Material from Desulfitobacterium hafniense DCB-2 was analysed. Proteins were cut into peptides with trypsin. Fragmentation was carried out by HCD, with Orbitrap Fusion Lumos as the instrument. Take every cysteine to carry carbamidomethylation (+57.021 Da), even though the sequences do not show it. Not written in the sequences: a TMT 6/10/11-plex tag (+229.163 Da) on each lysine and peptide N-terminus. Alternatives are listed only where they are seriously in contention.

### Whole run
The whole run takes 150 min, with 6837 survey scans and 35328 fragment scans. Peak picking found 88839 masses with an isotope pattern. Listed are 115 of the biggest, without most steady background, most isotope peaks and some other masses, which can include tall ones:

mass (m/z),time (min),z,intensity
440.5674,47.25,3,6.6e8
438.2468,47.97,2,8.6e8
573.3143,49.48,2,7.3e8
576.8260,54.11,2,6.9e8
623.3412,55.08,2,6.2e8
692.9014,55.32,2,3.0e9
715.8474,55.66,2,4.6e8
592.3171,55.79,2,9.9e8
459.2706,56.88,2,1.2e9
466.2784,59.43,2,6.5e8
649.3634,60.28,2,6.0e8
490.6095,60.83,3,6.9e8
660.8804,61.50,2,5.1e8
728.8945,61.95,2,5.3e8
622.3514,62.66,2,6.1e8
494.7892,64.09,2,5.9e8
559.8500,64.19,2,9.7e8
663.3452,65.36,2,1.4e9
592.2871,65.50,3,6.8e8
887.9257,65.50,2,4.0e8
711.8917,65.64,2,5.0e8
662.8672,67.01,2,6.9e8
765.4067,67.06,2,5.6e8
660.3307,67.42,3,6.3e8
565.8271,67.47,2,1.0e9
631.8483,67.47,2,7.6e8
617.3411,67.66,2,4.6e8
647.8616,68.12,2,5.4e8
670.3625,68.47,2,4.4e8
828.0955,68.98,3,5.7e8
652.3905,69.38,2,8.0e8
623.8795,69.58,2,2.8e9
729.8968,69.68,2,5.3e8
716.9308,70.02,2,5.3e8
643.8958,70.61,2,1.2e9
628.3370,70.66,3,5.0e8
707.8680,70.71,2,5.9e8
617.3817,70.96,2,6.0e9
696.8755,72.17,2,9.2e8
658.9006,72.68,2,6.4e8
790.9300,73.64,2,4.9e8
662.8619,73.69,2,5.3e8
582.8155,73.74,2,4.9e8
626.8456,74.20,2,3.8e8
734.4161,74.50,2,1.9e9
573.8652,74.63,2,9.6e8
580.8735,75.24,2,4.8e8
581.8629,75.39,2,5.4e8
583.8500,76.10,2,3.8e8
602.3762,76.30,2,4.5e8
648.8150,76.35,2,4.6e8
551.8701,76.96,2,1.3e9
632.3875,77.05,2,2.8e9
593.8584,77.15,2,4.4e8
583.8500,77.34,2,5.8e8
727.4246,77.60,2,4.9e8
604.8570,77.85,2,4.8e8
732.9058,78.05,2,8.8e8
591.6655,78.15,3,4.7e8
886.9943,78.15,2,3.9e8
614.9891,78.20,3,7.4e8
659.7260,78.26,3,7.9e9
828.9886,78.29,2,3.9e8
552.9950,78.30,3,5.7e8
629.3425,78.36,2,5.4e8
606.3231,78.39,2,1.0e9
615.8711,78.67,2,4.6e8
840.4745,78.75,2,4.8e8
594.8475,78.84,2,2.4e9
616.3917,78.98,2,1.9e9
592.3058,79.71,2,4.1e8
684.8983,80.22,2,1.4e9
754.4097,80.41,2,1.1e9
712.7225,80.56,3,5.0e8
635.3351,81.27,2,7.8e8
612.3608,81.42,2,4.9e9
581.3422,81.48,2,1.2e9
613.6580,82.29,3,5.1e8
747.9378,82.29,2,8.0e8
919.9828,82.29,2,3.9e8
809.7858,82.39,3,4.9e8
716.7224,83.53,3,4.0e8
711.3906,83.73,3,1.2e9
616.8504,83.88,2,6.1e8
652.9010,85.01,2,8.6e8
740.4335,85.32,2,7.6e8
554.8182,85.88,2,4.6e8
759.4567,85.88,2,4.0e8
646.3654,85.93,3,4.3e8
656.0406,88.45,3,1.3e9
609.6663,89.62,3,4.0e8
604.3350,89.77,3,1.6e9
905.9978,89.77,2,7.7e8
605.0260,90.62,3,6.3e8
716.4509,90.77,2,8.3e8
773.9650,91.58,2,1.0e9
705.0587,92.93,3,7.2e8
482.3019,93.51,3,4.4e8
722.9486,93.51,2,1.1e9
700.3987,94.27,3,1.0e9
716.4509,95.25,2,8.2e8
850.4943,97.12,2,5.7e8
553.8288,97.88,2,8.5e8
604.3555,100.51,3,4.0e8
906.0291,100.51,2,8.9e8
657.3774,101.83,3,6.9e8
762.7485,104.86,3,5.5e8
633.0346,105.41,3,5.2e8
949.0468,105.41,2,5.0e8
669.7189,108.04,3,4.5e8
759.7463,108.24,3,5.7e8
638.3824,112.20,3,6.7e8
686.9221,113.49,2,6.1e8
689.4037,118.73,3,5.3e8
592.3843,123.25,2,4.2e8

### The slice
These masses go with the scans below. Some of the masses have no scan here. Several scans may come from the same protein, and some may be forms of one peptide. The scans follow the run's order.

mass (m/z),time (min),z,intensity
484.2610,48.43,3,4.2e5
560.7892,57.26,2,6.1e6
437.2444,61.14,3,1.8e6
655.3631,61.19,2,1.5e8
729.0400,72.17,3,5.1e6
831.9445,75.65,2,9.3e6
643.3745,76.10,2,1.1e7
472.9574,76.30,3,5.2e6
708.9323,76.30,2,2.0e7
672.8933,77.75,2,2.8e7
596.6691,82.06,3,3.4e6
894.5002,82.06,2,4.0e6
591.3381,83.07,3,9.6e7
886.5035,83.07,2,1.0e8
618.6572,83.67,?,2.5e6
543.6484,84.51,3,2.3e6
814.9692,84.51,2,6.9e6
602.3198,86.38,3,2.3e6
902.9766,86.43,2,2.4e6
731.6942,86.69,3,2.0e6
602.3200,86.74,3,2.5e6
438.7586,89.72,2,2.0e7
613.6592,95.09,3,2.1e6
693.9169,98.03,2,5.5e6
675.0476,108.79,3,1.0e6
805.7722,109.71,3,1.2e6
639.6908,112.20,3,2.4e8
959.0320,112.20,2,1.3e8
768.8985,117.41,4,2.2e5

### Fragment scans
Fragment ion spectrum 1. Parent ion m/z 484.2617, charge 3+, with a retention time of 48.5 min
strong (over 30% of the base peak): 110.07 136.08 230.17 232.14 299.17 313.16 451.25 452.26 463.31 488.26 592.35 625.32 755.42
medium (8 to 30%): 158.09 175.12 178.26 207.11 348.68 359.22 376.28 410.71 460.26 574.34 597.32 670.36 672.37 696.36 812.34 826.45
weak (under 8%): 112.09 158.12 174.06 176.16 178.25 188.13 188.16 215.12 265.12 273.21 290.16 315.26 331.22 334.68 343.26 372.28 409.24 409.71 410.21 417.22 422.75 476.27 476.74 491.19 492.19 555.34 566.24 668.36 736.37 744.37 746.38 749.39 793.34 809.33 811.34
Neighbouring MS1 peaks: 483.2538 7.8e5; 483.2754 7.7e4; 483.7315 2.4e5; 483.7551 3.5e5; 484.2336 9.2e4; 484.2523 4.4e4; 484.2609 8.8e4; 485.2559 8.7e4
Marked peaks:
| m/z | ion |
|---|---|
| 376.28 | y1 |
| 463.31 | y2 |
| 592.35 | y3 |
| 755.42 | y4 |
| 826.45 | y5 |
| 359.22 | b1 |
| 488.26 | b2 |
| 625.32 | b3 |
| 313.16 | b3^2 |
| 696.36 | b4 |
| 348.68 | b4^2 |
| 574.34 | y3-H2O |
| 331.22 | a1 |
| 460.26 | a2 |
| 597.32 | a3 |
| 668.36 | a4 |
| 110.07 | immonium H |
| 136.08 | immonium Y |
| 230.17 | intact tag |
Interpretation: EEHAYESK (0.99)
Source protein: Methyltransferase type 12 (Dhaf_4464, B8FVR5)

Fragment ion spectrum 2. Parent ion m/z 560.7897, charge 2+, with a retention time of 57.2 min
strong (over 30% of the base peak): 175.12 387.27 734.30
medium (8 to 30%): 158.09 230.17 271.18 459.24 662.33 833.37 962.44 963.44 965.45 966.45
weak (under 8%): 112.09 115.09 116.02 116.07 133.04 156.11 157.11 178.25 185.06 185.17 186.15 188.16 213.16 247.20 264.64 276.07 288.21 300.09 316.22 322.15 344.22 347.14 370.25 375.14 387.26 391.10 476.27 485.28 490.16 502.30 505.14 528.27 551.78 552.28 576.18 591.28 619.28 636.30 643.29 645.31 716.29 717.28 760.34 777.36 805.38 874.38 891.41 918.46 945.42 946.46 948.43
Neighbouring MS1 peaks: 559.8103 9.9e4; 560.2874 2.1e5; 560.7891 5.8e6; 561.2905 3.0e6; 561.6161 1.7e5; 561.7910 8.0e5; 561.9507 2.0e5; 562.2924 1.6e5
Marked peaks:
| m/z | ion |
|---|---|
| 175.12 | y1 |
| 288.21 | y2 |
| 387.27 | y3 |
| 502.30 | y4 |
| 662.33 | y5 |
| 777.36 | y6 |
| 344.22 | b1 |
| 459.24 | b2 |
| 619.28 | b3 |
| 734.30 | b4 |
| 833.37 | b5 |
| 946.46 | b6 |
| 157.11 | y1-H2O |
| 158.09 | y1-NH3 |
| 271.18 | y2-NH3 |
| 370.25 | y3-NH3 |
| 485.28 | y4-NH3 |
| 645.31 | y5-NH3 |
| 760.34 | y6-NH3 |
| 716.29 | b4-H2O |
| 717.28 | b4-NH3 |
| 316.22 | a1 |
| 591.28 | a3 |
| 805.38 | a5 |
| 918.46 | a6 |
| 551.78 | prec-H2O^2 |
| 552.28 | prec-NH3^2 |
| 185.17 | internal VL-CO |
| 213.16 | internal VL |
| 276.07 | internal DC |
| 375.14 | internal CDV |
| 391.10 | internal DCD |
| 490.16 | internal DCDV |
| 112.09 | immonium R-NH3 |
| 133.04 | immonium C(cam) |
| 230.17 | intact tag |
Interpretation: NDCDVLR (0.99)
Source protein: Methyltransferase type 12 (Dhaf_4464, B8FVR5)

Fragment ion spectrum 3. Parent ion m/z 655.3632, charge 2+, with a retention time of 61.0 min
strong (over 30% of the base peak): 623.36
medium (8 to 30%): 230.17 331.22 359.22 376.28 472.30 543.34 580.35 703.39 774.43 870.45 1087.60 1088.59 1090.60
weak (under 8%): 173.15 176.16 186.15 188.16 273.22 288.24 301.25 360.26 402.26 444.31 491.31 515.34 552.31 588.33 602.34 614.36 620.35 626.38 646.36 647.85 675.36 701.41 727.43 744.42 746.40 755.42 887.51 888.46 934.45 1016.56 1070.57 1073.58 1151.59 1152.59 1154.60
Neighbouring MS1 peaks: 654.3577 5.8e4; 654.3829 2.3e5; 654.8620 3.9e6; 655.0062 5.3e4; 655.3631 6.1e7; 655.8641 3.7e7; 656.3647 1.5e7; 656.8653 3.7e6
Marked peaks:
| m/z | ion |
|---|---|
| 376.28 | y1 |
| 491.31 | y2 |
| 620.35 | y3 |
| 359.22 | b1 |
| 472.30 | b2 |
| 543.34 | b3 |
| 934.45 | b6 |
| 602.34 | y3-H2O |
| 703.39 | y4-CH4SO |
| 774.43 | y5-CH4SO |
| 887.51 | y6-CH4SO |
| 626.38 | b4-CH4SO |
| 755.42 | b5-CH4SO |
| 870.45 | b6-CH4SO |
| 331.22 | a1 |
| 444.31 | a2 |
| 515.34 | a3 |
| 623.36 | prec-CH4SO^2 |
| 646.36 | prec-H2O^2 |
| 230.17 | intact tag |
Interpretation: ELAM(+15.99)EDK (0.99)
Source protein: Peptide-binding protein (Dhaf_0254, B8G0Q3)

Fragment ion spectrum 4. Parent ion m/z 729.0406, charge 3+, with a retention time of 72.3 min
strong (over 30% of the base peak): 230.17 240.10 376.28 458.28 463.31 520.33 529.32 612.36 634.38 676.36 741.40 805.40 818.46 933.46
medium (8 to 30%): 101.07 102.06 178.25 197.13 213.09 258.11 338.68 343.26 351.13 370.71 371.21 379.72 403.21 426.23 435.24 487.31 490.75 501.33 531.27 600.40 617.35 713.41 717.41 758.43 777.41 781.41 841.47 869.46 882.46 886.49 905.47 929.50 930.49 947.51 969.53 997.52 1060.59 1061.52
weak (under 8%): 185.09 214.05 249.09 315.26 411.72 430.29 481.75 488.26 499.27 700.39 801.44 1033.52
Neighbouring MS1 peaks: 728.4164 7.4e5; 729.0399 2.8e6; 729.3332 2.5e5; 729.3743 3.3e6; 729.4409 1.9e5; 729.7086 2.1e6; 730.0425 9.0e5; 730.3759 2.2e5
Marked peaks:
| m/z | ion |
|---|---|
| 376.28 | y1 |
| 463.31 | y2 |
| 520.33 | y3 |
| 634.38 | y4 |
| 781.41 | y5 |
| 882.46 | y6 |
| 343.26 | b1 |
| 458.28 | b2 |
| 529.32 | b3 |
| 676.36 | b4 |
| 805.40 | b5 |
| 933.46 | b6 |
| 1061.52 | b7 |
| 617.35 | y4-NH3 |
| 717.41 | y5-CH4SO |
| 818.46 | y6-CH4SO |
| 947.51 | y7-CH4SO |
| 1060.59 | y8-CH4SO |
| 612.36 | b4-CH4SO |
| 741.40 | b5-CH4SO |
| 869.46 | b6-CH4SO |
| 997.52 | b7-CH4SO |
| 315.26 | a1 |
| 430.29 | a2 |
| 501.33 | a3 |
| 777.41 | a5 |
| 905.47 | a6 |
| 1033.52 | a7 |
| 240.10 | internal EQ-H2O |
| 249.09 | internal TM(+15.99) |
| 258.11 | internal EQ |
| 101.07 | immonium Q |
| 102.06 | immonium E |
| 230.17 | intact tag |
Interpretation: LDAM(+15.99)EQQLETM(+15.99)NGSK (0.99)
Source protein: Methyltransferase type 12 (Dhaf_4464, B8FVR5)

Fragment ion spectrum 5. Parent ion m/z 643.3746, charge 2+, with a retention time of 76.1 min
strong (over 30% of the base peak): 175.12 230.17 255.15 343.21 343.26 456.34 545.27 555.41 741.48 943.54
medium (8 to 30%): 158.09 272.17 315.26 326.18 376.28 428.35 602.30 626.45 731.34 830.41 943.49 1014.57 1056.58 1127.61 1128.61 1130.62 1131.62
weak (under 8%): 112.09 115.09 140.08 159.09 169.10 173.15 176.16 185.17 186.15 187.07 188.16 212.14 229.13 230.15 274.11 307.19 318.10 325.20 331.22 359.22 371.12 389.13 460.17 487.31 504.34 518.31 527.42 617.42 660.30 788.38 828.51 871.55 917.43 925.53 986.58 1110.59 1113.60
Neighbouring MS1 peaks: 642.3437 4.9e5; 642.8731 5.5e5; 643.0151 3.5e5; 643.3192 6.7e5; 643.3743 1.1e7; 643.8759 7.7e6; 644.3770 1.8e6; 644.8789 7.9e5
Marked peaks:
| m/z | ion |
|---|---|
| 175.12 | y1 |
| 272.17 | y2 |
| 343.21 | y3 |
| 545.27 | y5 |
| 660.30 | y6 |
| 731.34 | y7 |
| 830.41 | y8 |
| 943.49 | y9 |
| 343.26 | b1 |
| 456.34 | b2 |
| 555.41 | b3 |
| 626.45 | b4 |
| 741.48 | b5 |
| 828.51 | b6 |
| 943.54 | b7 |
| 1014.57 | b8 |
| 158.09 | y1-NH3 |
| 255.15 | y2-NH3 |
| 325.20 | y3-H2O |
| 326.18 | y3-NH3 |
| 925.53 | b7-H2O |
| 315.26 | a1 |
| 428.35 | a2 |
| 527.42 | a3 |
| 986.58 | a8 |
| 169.10 | internal AP |
| 187.07 | internal AD |
| 274.11 | internal ADS |
| 318.10 | internal DSN(+0.98) |
| 389.13 | internal ADSN(+0.98) |
| 112.09 | immonium R-NH3 |
| 230.17 | intact tag |
Interpretation: LIVADSN(+0.98)APR (0.99)
Source protein: Small ribosomal subunit protein bS16 (rpsP, B8FRL6)

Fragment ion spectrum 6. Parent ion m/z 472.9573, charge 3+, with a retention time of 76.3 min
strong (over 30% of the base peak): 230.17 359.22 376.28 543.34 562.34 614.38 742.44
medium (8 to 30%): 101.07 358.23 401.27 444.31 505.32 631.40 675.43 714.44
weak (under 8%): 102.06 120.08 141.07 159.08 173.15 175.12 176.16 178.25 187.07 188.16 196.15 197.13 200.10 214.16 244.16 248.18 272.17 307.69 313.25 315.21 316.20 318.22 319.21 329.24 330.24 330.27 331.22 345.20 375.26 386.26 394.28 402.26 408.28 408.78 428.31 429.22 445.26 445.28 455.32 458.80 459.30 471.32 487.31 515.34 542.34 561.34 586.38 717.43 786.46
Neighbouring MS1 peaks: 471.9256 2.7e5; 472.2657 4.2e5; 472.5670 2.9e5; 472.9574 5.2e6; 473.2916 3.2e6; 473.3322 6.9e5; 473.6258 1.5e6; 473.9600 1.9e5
Marked peaks:
| m/z | ion |
|---|---|
| 376.28 | y1 |
| 505.32 | y2 |
| 562.34 | y3 |
| 675.43 | y4 |
| 359.22 | b1 |
| 543.34 | b3 |
| 614.38 | b4 |
| 742.44 | b5 |
| 487.31 | y2-H2O |
| 244.16 | y2-H2O^2 |
| 786.46 | y5-NH3 |
| 331.22 | a1 |
| 444.31 | a2 |
| 515.34 | a3 |
| 586.38 | a4 |
| 714.44 | a5 |
| 159.08 | internal GE-CO |
| 187.07 | internal GE |
| 200.10 | internal AQ |
| 101.07 | immonium Q |
| 102.06 | immonium E |
| 230.17 | intact tag |
Interpretation: EIAAQIGEK (0.99)
Source protein: Peptide-binding protein (Dhaf_0254, B8G0Q3)

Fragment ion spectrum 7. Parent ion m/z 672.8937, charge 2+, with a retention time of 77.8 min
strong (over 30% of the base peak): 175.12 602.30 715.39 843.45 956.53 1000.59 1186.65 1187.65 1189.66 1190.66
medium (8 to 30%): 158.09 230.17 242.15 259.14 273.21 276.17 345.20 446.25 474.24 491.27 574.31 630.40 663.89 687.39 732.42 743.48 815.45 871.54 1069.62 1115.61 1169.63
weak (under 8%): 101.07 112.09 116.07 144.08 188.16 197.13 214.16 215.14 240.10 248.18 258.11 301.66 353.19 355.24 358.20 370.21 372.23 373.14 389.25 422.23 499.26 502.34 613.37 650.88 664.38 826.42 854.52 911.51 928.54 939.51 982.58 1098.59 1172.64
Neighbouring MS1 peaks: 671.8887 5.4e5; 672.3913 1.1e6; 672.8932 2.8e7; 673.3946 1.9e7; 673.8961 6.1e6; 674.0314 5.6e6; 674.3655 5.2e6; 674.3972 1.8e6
Marked peaks:
| m/z | ion |
|---|---|
| 175.12 | y1 |
| 276.17 | y2 |
| 389.25 | y3 |
| 502.34 | y4 |
| 630.40 | y5 |
| 743.48 | y6 |
| 871.54 | y7 |
| 1000.59 | y8 |
| 345.20 | b1 |
| 474.24 | b2 |
| 602.30 | b3 |
| 715.39 | b4 |
| 843.45 | b5 |
| 956.53 | b6 |
| 1069.62 | b7 |
| 158.09 | y1-NH3 |
| 259.14 | y2-NH3 |
| 372.23 | y3-NH3 |
| 613.37 | y5-NH3 |
| 854.52 | y7-NH3 |
| 982.58 | y8-H2O |
| 826.42 | b5-NH3 |
| 939.51 | b6-NH3 |
| 446.25 | a2 |
| 574.31 | a3 |
| 687.39 | a4 |
| 815.45 | a5 |
| 928.54 | a6 |
| 663.89 | prec-H2O^2 |
| 664.38 | prec-NH3^2 |
| 197.13 | internal IT-H2O |
| 214.16 | internal QL-CO |
| 215.14 | internal IT |
| 240.10 | internal EQ-H2O |
| 242.15 | internal QL |
| 258.11 | internal EQ |
| 355.24 | internal LQI |
| 370.21 | internal QLQ |
| 499.26 | internal EQLQ |
| 101.07 | immonium Q |
| 112.09 | immonium R-NH3 |
| 230.17 | intact tag |
Interpretation: DEQLQIITR (0.99)
Source protein: Methyltransferase type 12 (Dhaf_4464, B8FVR5)

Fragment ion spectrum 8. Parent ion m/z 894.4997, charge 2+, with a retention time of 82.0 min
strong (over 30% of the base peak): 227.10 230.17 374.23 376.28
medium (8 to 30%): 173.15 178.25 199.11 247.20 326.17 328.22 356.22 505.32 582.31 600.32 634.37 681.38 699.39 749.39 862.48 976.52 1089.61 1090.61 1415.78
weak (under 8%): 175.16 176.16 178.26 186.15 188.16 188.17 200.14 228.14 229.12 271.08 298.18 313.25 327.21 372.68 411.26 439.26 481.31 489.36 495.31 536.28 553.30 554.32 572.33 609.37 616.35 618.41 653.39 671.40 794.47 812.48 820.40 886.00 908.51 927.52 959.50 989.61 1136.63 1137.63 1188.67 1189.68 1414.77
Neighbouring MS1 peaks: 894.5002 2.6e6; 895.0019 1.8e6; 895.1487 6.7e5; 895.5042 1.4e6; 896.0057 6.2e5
Marked peaks: nothing assigned
Interpretation: unidentified

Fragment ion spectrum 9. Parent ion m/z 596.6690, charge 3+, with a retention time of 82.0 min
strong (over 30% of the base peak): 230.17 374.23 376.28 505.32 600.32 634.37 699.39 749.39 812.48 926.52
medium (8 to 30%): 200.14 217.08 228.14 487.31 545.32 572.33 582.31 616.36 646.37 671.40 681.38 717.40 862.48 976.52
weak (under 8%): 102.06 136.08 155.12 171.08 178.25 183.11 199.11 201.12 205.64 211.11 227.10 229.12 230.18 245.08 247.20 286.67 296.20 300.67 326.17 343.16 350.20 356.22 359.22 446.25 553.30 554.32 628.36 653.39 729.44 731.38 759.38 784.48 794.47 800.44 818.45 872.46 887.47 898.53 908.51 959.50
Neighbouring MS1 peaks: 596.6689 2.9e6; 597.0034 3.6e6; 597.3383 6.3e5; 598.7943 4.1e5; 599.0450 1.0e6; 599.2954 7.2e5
Marked peaks: nothing assigned
Interpretation: none found

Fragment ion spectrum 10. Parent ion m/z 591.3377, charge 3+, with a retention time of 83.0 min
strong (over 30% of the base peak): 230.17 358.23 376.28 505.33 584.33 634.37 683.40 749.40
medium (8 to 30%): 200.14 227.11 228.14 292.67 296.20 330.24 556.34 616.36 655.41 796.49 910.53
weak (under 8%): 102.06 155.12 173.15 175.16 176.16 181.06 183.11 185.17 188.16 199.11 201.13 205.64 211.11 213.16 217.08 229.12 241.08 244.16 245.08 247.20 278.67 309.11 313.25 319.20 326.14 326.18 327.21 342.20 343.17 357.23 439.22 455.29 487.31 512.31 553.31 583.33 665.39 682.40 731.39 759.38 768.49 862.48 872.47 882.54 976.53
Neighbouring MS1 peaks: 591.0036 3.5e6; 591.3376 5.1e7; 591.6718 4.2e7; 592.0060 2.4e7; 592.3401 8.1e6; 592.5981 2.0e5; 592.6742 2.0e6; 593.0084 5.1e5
Marked peaks:
| m/z | ion |
|---|---|
| 376.28 | y1 |
| 505.33 | y2 |
| 634.37 | y3 |
| 749.40 | y4 |
| 862.48 | y5 |
| 976.53 | y6 |
| 358.23 | b1 |
| 455.29 | b2 |
| 584.33 | b3 |
| 683.40 | b4 |
| 796.49 | b5 |
| 910.53 | b6 |
| 487.31 | y2-H2O |
| 244.16 | y2-H2O^2 |
| 616.36 | y3-H2O |
| 731.39 | y4-H2O |
| 665.39 | b4-H2O |
| 330.24 | a1 |
| 556.34 | a3 |
| 655.41 | a4 |
| 768.49 | a5 |
| 882.54 | a6 |
| 185.17 | internal VL-CO |
| 199.11 | internal PE-CO |
| 200.14 | internal LN-CO |
| 201.13 | internal EV-CO |
| 211.11 | internal EV-H2O |
| 213.16 | internal VL |
| 217.08 | internal DE-CO |
| 227.11 | internal PE |
| 228.14 | internal LN |
| 229.12 | internal EV |
| 245.08 | internal DE |
| 326.18 | internal PEV |
| 327.21 | internal VLN |
| 342.20 | internal EVL |
| 343.17 | internal NID |
| 553.31 | internal PEVLN |
| 102.06 | immonium E |
| 230.17 | intact tag |
Interpretation: QPEVLNIDEEK (0.99)
Source protein: Small ribosomal subunit protein bS16 (rpsP, B8FRL6)

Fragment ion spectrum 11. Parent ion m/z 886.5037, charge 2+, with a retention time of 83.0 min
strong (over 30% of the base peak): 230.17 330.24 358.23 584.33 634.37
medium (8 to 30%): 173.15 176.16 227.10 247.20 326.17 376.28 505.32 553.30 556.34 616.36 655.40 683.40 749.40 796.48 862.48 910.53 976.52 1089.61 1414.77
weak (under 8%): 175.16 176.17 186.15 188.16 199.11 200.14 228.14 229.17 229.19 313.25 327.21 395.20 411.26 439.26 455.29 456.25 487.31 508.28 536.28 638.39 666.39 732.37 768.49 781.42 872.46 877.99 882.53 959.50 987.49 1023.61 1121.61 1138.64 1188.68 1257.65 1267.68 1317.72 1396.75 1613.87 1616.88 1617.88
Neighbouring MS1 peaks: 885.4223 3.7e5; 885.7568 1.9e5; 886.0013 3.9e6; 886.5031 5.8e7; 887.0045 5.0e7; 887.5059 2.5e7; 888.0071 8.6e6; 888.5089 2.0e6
The same neutral mass as scan 10, in a different charge state and at about the same time. Shared peaks include scan 10's b5, b6, y1, y2, y3, y4, y5 and y6.
Marked peaks:
| m/z | ion |
|---|---|
| 376.28 | y1 |
| 505.32 | y2 |
| 634.37 | y3 |
| 749.40 | y4 |
| 862.48 | y5 |
| 976.52 | y6 |
| 1089.61 | y7 |
| 1188.68 | y8 |
| 1317.72 | y9 |
| 1414.77 | y10 |
| 358.23 | b1 |
| 455.29 | b2 |
| 584.33 | b3 |
| 683.40 | b4 |
| 796.48 | b5 |
| 910.53 | b6 |
| 1023.61 | b7 |
| 1138.64 | b8 |
| 1267.68 | b9 |
| 487.31 | y2-H2O |
| 616.36 | y3-H2O |
| 732.37 | y4-NH3 |
| 959.50 | y6-NH3 |
| 1121.61 | b8-NH3 |
| 330.24 | a1 |
| 556.34 | a3 |
| 655.40 | a4 |
| 768.49 | a5 |
| 882.53 | a6 |
| 877.99 | prec-NH3^2 |
| 199.11 | internal PE-CO |
| 200.14 | internal LN-CO |
| 227.10 | internal PE |
| 228.14 | internal LN |
| 326.17 | internal PEV |
| 327.21 | internal VLN |
| 439.26 | internal PEVL |
| 456.25 | internal EVLN |
| 553.30 | internal PEVLN |
| 666.39 | internal PEVLNI |
| 230.17 | intact tag |
Interpretation: QPEVLNIDEEK (0.99)
Source protein: Small ribosomal subunit protein bS16 (rpsP, B8FRL6)

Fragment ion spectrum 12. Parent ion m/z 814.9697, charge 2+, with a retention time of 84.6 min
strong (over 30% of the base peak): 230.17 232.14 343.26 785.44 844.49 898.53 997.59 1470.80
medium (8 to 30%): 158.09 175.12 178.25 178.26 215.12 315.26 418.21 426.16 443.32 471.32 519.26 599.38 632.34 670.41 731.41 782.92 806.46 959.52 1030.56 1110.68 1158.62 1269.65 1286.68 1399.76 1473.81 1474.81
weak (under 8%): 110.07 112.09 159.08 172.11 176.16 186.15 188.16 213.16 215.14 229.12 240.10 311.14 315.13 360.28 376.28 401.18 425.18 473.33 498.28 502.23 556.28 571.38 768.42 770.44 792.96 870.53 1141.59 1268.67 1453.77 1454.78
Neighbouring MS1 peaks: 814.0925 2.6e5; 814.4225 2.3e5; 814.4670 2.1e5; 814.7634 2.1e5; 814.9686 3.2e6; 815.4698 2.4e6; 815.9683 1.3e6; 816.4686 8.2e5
Marked peaks:
| m/z | ion |
|---|---|
| 175.12 | y1 |
| 232.14 | y2 |
| 418.21 | y4 |
| 519.26 | y5 |
| 632.34 | y6 |
| 731.41 | y7 |
| 844.49 | y8 |
| 959.52 | y9 |
| 1030.56 | y10 |
| 1158.62 | y11 |
| 1286.68 | y12 |
| 343.26 | b1 |
| 471.32 | b2 |
| 599.38 | b3 |
| 670.41 | b4 |
| 785.44 | b5 |
| 898.53 | b6 |
| 997.59 | b7 |
| 1110.68 | b8 |
| 158.09 | y1-NH3 |
| 215.12 | y2-NH3 |
| 401.18 | y4-NH3 |
| 502.23 | y5-NH3 |
| 1141.59 | y11-NH3 |
| 1268.67 | y12-H2O |
| 1269.65 | y12-NH3 |
| 768.42 | b5-NH3 |
| 315.26 | a1 |
| 443.32 | a2 |
| 571.38 | a3 |
| 870.53 | a6 |
| 806.46 | prec-NH3^2 |
| 159.08 | internal TG |
| 213.16 | internal IV |
| 215.14 | internal IT |
| 229.12 | internal DI |
| 315.13 | internal QAD |
| 112.09 | immonium R-NH3 |
| 230.17 | intact tag |
Interpretation: LQQADIVITGEGR (0.99)
Source protein: Glycerate kinase (Dhaf_3291, B8G2F9)

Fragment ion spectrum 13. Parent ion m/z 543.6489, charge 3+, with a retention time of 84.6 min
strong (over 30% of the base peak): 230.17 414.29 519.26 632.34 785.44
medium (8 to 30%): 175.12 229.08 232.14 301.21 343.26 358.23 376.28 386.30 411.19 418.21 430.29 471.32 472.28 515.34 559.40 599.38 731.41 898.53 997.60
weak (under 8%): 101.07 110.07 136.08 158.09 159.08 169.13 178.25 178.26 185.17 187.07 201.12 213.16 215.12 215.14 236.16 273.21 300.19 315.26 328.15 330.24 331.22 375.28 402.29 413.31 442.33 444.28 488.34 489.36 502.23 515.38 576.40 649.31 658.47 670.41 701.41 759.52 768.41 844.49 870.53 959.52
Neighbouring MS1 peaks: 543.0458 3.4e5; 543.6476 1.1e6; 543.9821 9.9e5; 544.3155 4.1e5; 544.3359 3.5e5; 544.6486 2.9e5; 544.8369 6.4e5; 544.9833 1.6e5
Same neutral mass as scan 12, in a different charge state and at about the same time. The peaks in common include scan 12's y1, y2, y4, y5, y6, y7, y8 and y9.
Marked peaks:
| m/z | ion |
|---|---|
| 175.12 | y1 |
| 232.14 | y2 |
| 418.21 | y4 |
| 519.26 | y5 |
| 632.34 | y6 |
| 731.41 | y7 |
| 844.49 | y8 |
| 959.52 | y9 |
| 343.26 | b1 |
| 471.32 | b2 |
| 599.38 | b3 |
| 670.41 | b4 |
| 785.44 | b5 |
| 898.53 | b6 |
| 997.60 | b7 |
| 158.09 | y1-NH3 |
| 215.12 | y2-NH3 |
| 502.23 | y5-NH3 |
| 768.41 | b5-NH3 |
| 315.26 | a1 |
| 870.53 | a6 |
| 159.08 | internal TG |
| 185.17 | internal IV-CO |
| 187.07 | internal AD |
| 213.16 | internal IV |
| 215.14 | internal IT |
| 101.07 | immonium Q |
| 230.17 | intact tag |
Interpretation: LQQADIVITGEGR (0.99)
Source protein: Glycerate kinase (Dhaf_3291, B8G2F9)

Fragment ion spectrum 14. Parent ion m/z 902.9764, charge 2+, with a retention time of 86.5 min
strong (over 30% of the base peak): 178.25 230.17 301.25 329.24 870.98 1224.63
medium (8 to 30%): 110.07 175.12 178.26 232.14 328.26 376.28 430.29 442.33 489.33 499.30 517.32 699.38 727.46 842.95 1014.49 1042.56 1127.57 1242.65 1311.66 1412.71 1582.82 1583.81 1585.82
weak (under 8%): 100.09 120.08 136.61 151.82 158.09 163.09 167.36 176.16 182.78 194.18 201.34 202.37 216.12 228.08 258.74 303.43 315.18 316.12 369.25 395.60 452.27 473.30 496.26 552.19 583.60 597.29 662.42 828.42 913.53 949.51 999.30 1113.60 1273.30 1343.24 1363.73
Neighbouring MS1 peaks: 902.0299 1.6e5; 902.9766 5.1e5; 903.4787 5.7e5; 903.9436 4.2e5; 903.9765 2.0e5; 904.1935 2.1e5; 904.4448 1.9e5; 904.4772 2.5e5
Marked peaks:
| m/z | ion |
|---|---|
| 175.12 | y1 |
| 232.14 | y2 |
| 329.24 | b1 |
| 430.29 | b2 |
| 517.32 | b3 |
| 727.46 | b5 |
| 913.53 | b7 |
| 1113.60 | b9 |
| 1242.65 | b10 |
| 158.09 | y1-NH3 |
| 315.18 | y3-CH4SO |
| 499.30 | y5-CH4SO |
| 699.38 | y7-CH4SO |
| 828.42 | y8-CH4SO |
| 1014.49 | y10-CH4SO |
| 1127.57 | y11-CH4SO |
| 1311.66 | y13-CH4SO |
| 1412.71 | y14-CH4SO |
| 1224.63 | b10-H2O |
| 301.25 | a1 |
| 489.33 | a3 |
| 870.98 | prec-CH4SO^2 |
| 316.12 | internal GEE |
| 597.29 | internal PLGEEA |
| 230.17 | intact tag |
Interpretation: VTSPLGEEAEAIM(+15.99)GR (0.99)
Source protein: Glycerate kinase (Dhaf_3291, B8G2F9)

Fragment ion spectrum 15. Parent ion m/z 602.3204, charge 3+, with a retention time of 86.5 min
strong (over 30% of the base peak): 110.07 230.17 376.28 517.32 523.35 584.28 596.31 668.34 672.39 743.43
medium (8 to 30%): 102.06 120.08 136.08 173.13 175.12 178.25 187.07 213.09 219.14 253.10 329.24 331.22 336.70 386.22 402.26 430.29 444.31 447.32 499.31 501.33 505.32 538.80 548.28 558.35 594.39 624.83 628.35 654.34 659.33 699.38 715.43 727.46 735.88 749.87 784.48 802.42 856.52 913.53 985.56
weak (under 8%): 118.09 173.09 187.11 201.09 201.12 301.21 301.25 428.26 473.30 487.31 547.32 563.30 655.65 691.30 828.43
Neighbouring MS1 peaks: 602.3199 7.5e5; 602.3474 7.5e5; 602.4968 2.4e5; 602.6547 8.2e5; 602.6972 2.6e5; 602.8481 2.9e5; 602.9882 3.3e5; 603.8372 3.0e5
The same neutral mass as scan 14, in a different charge state and at about the same time. The peaks in common include that scan's b1, b2, b3, b5, b7 and y1.
Marked peaks:
| m/z | ion |
|---|---|
| 175.12 | y1 |
| 563.30 | y5 |
| 329.24 | b1 |
| 430.29 | b2 |
| 517.32 | b3 |
| 727.46 | b5 |
| 784.48 | b6 |
| 913.53 | b7 |
| 428.26 | y4-CH4SO |
| 628.35 | y6-CH4SO |
| 699.38 | y7-CH4SO |
| 828.43 | y8-CH4SO |
| 499.31 | b3-H2O |
| 301.25 | a1 |
| 596.31 | prec-H2O^3 |
| 102.06 | immonium E |
| 230.17 | intact tag |
Interpretation: VTSPLGEEAEAIM(+15.99)GR (0.99)
Source protein: Glycerate kinase (Dhaf_3291, B8G2F9)

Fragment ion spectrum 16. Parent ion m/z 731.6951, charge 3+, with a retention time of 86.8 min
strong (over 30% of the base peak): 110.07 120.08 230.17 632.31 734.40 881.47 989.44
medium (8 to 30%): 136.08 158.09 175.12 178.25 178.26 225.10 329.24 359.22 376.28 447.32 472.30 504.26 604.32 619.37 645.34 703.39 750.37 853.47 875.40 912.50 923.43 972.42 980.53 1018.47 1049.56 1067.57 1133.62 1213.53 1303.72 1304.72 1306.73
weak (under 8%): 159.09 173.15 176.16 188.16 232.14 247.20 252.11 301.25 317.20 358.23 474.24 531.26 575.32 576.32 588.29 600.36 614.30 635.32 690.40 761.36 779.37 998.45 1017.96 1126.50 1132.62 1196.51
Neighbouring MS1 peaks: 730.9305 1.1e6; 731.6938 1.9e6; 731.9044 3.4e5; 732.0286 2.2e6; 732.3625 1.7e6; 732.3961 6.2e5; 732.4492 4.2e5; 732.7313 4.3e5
Marked peaks:
| m/z | ion |
|---|---|
| 175.12 | y1 |
| 504.26 | y4 |
| 761.36 | y6 |
| 875.40 | y7 |
| 989.44 | y8 |
| 1126.50 | y9 |
| 1213.53 | y10 |
| 359.22 | b1 |
| 472.30 | b2 |
| 619.37 | b3 |
| 734.40 | b4 |
| 881.47 | b5 |
| 980.53 | b6 |
| 1067.57 | b7 |
| 158.09 | y1-NH3 |
| 972.42 | y8-NH3 |
| 1196.51 | y10-NH3 |
| 1049.56 | b7-H2O |
| 853.47 | a5 |
| 225.10 | internal SH |
| 252.11 | internal HN |
| 110.07 | immonium H |
| 120.08 | immonium F |
| 230.17 | intact tag |
Interpretation: EIFDFVSHNNQENQSR (0.95)
Source protein: Methyltransferase type 12 (Dhaf_4464, B8FVR5)

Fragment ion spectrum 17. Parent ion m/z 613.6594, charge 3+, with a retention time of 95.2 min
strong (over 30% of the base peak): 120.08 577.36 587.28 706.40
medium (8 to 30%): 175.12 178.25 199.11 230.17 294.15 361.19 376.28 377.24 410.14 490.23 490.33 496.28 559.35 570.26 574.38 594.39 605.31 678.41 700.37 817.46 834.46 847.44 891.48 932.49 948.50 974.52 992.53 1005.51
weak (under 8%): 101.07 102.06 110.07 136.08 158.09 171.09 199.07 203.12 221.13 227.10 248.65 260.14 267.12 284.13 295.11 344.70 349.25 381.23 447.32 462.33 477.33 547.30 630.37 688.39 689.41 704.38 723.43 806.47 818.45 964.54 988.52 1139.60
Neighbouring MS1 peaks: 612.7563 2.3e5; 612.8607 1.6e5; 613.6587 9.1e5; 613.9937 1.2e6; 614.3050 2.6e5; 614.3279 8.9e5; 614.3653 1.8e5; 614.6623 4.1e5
Marked peaks:
| m/z | ion |
|---|---|
| 175.12 | y1 |
| 361.19 | y3 |
| 490.23 | y4 |
| 587.28 | y5 |
| 294.15 | y5^2 |
| 700.37 | y6 |
| 847.44 | y7 |
| 1005.51 | y9 |
| 377.24 | b1 |
| 490.33 | b2 |
| 577.36 | b3 |
| 706.40 | b4 |
| 834.46 | b5 |
| 891.48 | b6 |
| 992.53 | b7 |
| 1139.60 | b8 |
| 158.09 | y1-NH3 |
| 570.26 | y5-NH3 |
| 559.35 | b3-H2O |
| 688.39 | b4-H2O |
| 974.52 | b7-H2O |
| 349.25 | a1 |
| 462.33 | a2 |
| 678.41 | a4 |
| 806.47 | a5 |
| 964.54 | a7 |
| 199.11 | internal PE-CO |
| 227.10 | internal PE |
| 284.13 | internal PEG |
| 101.07 | immonium Q |
| 102.06 | immonium E |
| 120.08 | immonium F |
| 230.17 | intact tag |
Interpretation: FLSEQGTFIPEGER (0.99)
Source protein: Methyltransferase type 12 (Dhaf_4464, B8FVR5)

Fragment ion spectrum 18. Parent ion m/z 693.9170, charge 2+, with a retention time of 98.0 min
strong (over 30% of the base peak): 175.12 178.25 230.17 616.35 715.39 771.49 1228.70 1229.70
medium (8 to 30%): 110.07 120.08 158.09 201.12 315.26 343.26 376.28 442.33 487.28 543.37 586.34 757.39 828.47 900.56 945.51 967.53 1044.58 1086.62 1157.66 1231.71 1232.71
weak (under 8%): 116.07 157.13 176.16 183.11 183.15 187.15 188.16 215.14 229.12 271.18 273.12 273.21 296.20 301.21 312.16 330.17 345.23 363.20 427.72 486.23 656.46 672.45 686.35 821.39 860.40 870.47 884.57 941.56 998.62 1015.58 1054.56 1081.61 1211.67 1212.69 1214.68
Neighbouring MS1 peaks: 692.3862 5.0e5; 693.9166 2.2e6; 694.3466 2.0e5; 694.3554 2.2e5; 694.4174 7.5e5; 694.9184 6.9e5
Marked peaks:
| m/z | ion |
|---|---|
| 175.12 | y1 |
| 616.35 | y5 |
| 945.51 | y8 |
| 1044.58 | y9 |
| 343.26 | b1 |
| 442.33 | b2 |
| 543.37 | b3 |
| 656.46 | b4 |
| 771.49 | b5 |
| 884.57 | b6 |
| 998.62 | b7 |
| 158.09 | y1-NH3 |
| 273.12 | y2-NH3 |
| 486.23 | y4-NH3 |
| 315.26 | a1 |
| 312.16 | internal TLD-H2O |
| 330.17 | internal TLD |
| 230.17 | intact tag |
Interpretation: IVTLDLNVDR (0.95)
Source protein: tRNA 5-hydroxyuridine methyltransferase (trmR, B8FVJ4)

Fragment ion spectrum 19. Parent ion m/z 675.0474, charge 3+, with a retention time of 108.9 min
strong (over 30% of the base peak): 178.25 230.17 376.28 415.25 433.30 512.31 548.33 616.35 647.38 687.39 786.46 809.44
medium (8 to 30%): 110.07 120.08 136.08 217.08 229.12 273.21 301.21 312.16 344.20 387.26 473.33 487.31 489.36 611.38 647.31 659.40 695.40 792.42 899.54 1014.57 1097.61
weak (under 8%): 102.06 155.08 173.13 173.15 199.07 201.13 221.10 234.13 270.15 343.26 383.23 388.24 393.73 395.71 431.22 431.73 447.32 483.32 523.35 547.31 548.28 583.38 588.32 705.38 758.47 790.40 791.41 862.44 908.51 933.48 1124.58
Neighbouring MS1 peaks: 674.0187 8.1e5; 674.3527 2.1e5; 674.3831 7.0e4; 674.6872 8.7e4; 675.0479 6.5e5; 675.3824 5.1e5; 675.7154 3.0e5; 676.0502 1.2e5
Marked peaks:
| m/z | ion |
|---|---|
| 376.28 | y1 |
| 433.30 | y2 |
| 548.33 | y3 |
| 695.40 | y4 |
| 809.44 | y5 |
| 908.51 | y6 |
| 1124.58 | y8 |
| 388.24 | b2 |
| 487.31 | b3 |
| 616.35 | b4 |
| 687.39 | b5 |
| 786.46 | b6 |
| 899.54 | b7 |
| 1014.57 | b8 |
| 792.42 | y5-NH3 |
| 1097.61 | b9-H2O |
| 659.40 | a5 |
| 758.47 | a6 |
| 173.13 | internal TV-CO |
| 199.07 | internal DT-H2O |
| 201.13 | internal TV |
| 217.08 | internal DT |
| 229.12 | internal VE |
| 102.06 | immonium E |
| 120.08 | immonium F |
| 230.17 | intact tag |
Interpretation: TGVEAVLDTVNFDGK (0.99)
Source protein: Glycerate kinase (Dhaf_3291, B8G2F9)

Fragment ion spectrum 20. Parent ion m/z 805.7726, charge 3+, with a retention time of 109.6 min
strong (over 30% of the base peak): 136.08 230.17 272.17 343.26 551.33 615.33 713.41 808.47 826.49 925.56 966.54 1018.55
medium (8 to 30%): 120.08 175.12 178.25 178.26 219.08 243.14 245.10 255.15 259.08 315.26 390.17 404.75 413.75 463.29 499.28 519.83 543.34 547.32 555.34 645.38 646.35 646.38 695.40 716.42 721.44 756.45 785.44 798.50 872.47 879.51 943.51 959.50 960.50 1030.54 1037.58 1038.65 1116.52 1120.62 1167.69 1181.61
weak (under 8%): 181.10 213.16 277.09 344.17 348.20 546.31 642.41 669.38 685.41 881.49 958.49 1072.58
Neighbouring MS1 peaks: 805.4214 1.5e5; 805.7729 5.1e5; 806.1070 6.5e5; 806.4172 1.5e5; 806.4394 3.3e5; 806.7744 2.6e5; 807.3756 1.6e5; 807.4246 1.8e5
Marked peaks:
| m/z | ion |
|---|---|
| 175.12 | y1 |
| 272.17 | y2 |
| 615.33 | y5 |
| 785.44 | y7 |
| 872.47 | y8 |
| 943.51 | y9 |
| 1030.54 | y10 |
| 343.26 | b1 |
| 555.34 | b3 |
| 713.41 | b5 |
| 826.49 | b6 |
| 925.56 | b7 |
| 1038.65 | b8 |
| 1167.69 | b9 |
| 255.15 | y2-NH3 |
| 551.33 | y5-CH4SO |
| 721.44 | y7-CH4SO |
| 879.51 | y9-CH4SO |
| 966.54 | y10-CH4SO |
| 1037.58 | y11-CH4SO |
| 695.40 | b5-H2O |
| 808.47 | b6-H2O |
| 315.26 | a1 |
| 685.41 | a5 |
| 798.50 | a6 |
| 213.16 | internal IV |
| 219.08 | internal M(+15.99)A |
| 243.14 | internal LE |
| 245.10 | internal PM(+15.99) |
| 259.08 | internal EM(+15.99)-H2O |
| 277.09 | internal EM(+15.99) |
| 344.17 | internal PM(+15.99)V |
| 390.17 | internal LEM(+15.99) |
| 230.17 | intact tag |
Interpretation: LPDGTIVLEM(+15.99)ASASGLPM(+15.99)VPR (0.99)
Source protein: Glycerate kinase (Dhaf_3291, B8G2F9)

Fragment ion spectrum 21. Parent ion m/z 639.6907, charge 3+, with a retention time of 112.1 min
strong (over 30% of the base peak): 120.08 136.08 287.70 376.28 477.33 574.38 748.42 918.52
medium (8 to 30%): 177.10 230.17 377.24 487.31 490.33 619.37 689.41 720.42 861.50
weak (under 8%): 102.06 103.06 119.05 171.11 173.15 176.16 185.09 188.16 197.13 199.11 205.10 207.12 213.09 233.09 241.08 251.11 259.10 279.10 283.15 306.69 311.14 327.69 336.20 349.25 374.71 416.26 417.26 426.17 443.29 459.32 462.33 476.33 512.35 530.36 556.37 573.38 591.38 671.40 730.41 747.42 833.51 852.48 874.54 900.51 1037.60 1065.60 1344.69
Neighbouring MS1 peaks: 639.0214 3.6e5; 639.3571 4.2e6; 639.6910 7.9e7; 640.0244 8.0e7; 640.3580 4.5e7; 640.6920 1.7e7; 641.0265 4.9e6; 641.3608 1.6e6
Marked peaks:
| m/z | ion |
|---|---|
| 376.28 | y1 |
| 477.33 | y2 |
| 574.38 | y3 |
| 287.70 | y3^2 |
| 689.41 | y4 |
| 852.48 | y5 |
| 377.24 | b1 |
| 490.33 | b2 |
| 619.37 | b3 |
| 748.42 | b4 |
| 861.50 | b5 |
| 918.52 | b6 |
| 1065.60 | b7 |
| 459.32 | y2-H2O |
| 556.37 | y3-H2O |
| 671.40 | y4-H2O |
| 336.20 | y4-H2O^2 |
| 730.41 | b4-H2O |
| 900.51 | b6-H2O |
| 349.25 | a1 |
| 462.33 | a2 |
| 591.38 | a3 |
| 720.42 | a4 |
| 833.51 | a5 |
| 1037.60 | a7 |
| 171.11 | internal IG |
| 177.10 | internal GF-CO |
| 185.09 | internal DP-CO |
| 199.11 | internal PT |
| 205.10 | internal GF |
| 213.09 | internal DP |
| 241.08 | internal EE-H2O |
| 251.11 | internal YD-CO |
| 259.10 | internal EE |
| 279.10 | internal YD |
| 283.15 | internal FY-CO |
| 311.14 | internal FY |
| 426.17 | internal FYD |
| 102.06 | immonium E |
| 120.08 | immonium F |
| 136.08 | immonium Y |
| 230.17 | intact tag |
Interpretation: FIEEIGFYDPTK (0.99)
Source protein: Small ribosomal subunit protein bS16 (rpsP, B8FRL6)

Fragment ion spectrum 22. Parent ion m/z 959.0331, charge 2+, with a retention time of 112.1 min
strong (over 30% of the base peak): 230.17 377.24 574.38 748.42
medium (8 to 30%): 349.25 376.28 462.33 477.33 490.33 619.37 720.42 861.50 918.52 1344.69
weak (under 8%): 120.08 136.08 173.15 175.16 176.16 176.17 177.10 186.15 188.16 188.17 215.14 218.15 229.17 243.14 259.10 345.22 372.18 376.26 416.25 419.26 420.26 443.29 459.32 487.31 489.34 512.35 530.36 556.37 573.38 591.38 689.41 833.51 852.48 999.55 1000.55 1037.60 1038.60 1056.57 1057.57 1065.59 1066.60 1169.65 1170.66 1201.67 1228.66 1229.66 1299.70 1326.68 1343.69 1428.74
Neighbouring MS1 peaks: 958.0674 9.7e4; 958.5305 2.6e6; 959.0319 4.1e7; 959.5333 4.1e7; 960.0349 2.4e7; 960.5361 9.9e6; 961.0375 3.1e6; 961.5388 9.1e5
The same neutral mass as scan 21, in a different charge state and at about the same time. The peaks in common include scan 21's b5, b6, b7, y1, y2, y3, y4 and y5.
Marked peaks:
| m/z | ion |
|---|---|
| 376.28 | y1 |
| 477.33 | y2 |
| 574.38 | y3 |
| 689.41 | y4 |
| 852.48 | y5 |
| 999.55 | y6 |
| 1056.57 | y7 |
| 1169.65 | y8 |
| 377.24 | b1 |
| 490.33 | b2 |
| 619.37 | b3 |
| 748.42 | b4 |
| 861.50 | b5 |
| 918.52 | b6 |
| 1065.59 | b7 |
| 1228.66 | b8 |
| 1343.69 | b9 |
| 459.32 | y2-H2O |
| 556.37 | y3-H2O |
| 349.25 | a1 |
| 462.33 | a2 |
| 591.38 | a3 |
| 720.42 | a4 |
| 833.51 | a5 |
| 1037.60 | a7 |
| 215.14 | internal IE-CO |
| 243.14 | internal IE |
| 259.10 | internal EE |
| 372.18 | internal IEE |
| 120.08 | immonium F |
| 136.08 | immonium Y |
| 230.17 | intact tag |
| 1000.55 | y6+i |
| 1057.57 | y7+i |
Interpretation: FIEEIGFYDPTK (0.99)
Source protein: Small ribosomal subunit protein bS16 (rpsP, B8FRL6)

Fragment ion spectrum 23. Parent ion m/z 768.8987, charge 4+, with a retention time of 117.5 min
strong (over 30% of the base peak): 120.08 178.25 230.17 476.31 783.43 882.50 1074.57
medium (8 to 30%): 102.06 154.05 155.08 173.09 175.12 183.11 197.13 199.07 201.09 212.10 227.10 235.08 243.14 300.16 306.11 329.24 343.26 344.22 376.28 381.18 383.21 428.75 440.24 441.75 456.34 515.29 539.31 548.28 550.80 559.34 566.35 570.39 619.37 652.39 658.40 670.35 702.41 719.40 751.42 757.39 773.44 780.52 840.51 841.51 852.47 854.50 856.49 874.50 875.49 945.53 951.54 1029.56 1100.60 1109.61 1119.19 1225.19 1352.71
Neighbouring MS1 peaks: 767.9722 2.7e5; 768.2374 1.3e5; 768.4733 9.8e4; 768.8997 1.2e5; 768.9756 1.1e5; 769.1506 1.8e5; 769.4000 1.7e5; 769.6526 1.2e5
Marked peaks:
| m/z | ion |
|---|---|
| 175.12 | y1 |
| 440.24 | y4 |
| 539.31 | y5 |
| 652.39 | y6 |
| 852.47 | y8 |
| 951.54 | y9 |
| 1109.61 | y11 |
| 1352.71 | y14 |
| 329.24 | b1 |
| 476.31 | b2 |
| 702.41 | b4 |
| 773.44 | b5 |
| 874.50 | b6 |
| 945.53 | b7 |
| 1074.57 | b8 |
| 856.49 | b6-H2O |
| 300.16 | internal VEA |
| 306.11 | internal SM(+15.99)A |
| 102.06 | immonium E |
| 120.08 | immonium F |
| 230.17 | intact tag |
Interpretation: VFPEATAEIISM(+15.99)ADGGEGTVEAIVHAGR (0.99)
Source protein: Glycerate kinase (Dhaf_3291, B8G2F9)

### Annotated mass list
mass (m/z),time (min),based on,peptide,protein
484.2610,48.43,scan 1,EEHAYESK,Methyltransferase type 12 (B8FVR5)
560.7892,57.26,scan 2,NDCDVLR,Methyltransferase type 12 (B8FVR5)
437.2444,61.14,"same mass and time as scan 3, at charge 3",ELAM(+15.99)EDK,Peptide-binding protein (B8G0Q3)
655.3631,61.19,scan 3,ELAM(+15.99)EDK,Peptide-binding protein (B8G0Q3)
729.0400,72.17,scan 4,LDAM(+15.99)EQQLETM(+15.99)NGSK,Methyltransferase type 12 (B8FVR5)
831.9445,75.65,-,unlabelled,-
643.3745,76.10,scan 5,LIVADSN(+0.98)APR,rpsP
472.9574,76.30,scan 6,EIAAQIGEK,Peptide-binding protein (B8G0Q3)
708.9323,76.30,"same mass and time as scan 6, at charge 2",EIAAQIGEK,Peptide-binding protein (B8G0Q3)
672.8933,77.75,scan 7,DEQLQIITR,Methyltransferase type 12 (B8FVR5)
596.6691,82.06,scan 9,unlabelled,-
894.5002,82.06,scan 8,unlabelled,-
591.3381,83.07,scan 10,QPEVLNIDEEK,rpsP
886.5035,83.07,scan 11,QPEVLNIDEEK,rpsP
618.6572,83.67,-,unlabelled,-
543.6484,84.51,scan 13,LQQADIVITGEGR,Glycerate kinase (B8G2F9)
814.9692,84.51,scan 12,LQQADIVITGEGR,Glycerate kinase (B8G2F9)
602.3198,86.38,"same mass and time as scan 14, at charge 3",VTSPLGEEAEAIM(+15.99)GR,Glycerate kinase (B8G2F9)
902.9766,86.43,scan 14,VTSPLGEEAEAIM(+15.99)GR,Glycerate kinase (B8G2F9)
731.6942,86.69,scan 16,EIFDFVSHNNQENQSR,Methyltransferase type 12 (B8FVR5)
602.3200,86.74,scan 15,VTSPLGEEAEAIM(+15.99)GR,Glycerate kinase (B8G2F9)
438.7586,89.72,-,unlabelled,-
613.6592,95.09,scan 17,FLSEQGTFIPEGER,Methyltransferase type 12 (B8FVR5)
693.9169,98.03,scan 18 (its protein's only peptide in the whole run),IVTLDLNVDR,trmR (rests on one peptide)
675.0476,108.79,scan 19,TGVEAVLDTVNFDGK,Glycerate kinase (B8G2F9)
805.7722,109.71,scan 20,LPDGTIVLEM(+15.99)ASASGLPM(+15.99)VPR,Glycerate kinase (B8G2F9)
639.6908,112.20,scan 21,FIEEIGFYDPTK,rpsP
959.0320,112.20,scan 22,FIEEIGFYDPTK,rpsP
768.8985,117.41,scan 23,VFPEATAEIISM(+15.99)ADGGEGTVEAIVHAGR,Glycerate kinase (B8G2F9)

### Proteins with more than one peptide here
- Scans 1, 2, 4, 7, 16 and 17: 6 peptides of Methyltransferase type 12 (Dhaf_4464, B8FVR5). These scans cover residues 194-207, 252-259, 373-403, 421-429 and 492-498 of its 543 residues.
- Scans 3 and 6: 2 peptides of Peptide-binding protein (Dhaf_0254, B8G0Q3). These scans cover residues 28-36 and 46-52 of its 73 residues.
- Scans 5, 10, 11, 21 and 22: 3 peptides of Small ribosomal subunit protein bS16 (rpsP, B8FRL6). These scans cover residues 20-29 and 33-55 of its 88 residues.
- Scans 12, 13, 14, 15, 19, 20 and 23: 5 peptides of Glycerate kinase (Dhaf_3291, B8G2F9). These scans cover residues 30-57, 65-100 and 266-293 of its 380 residues.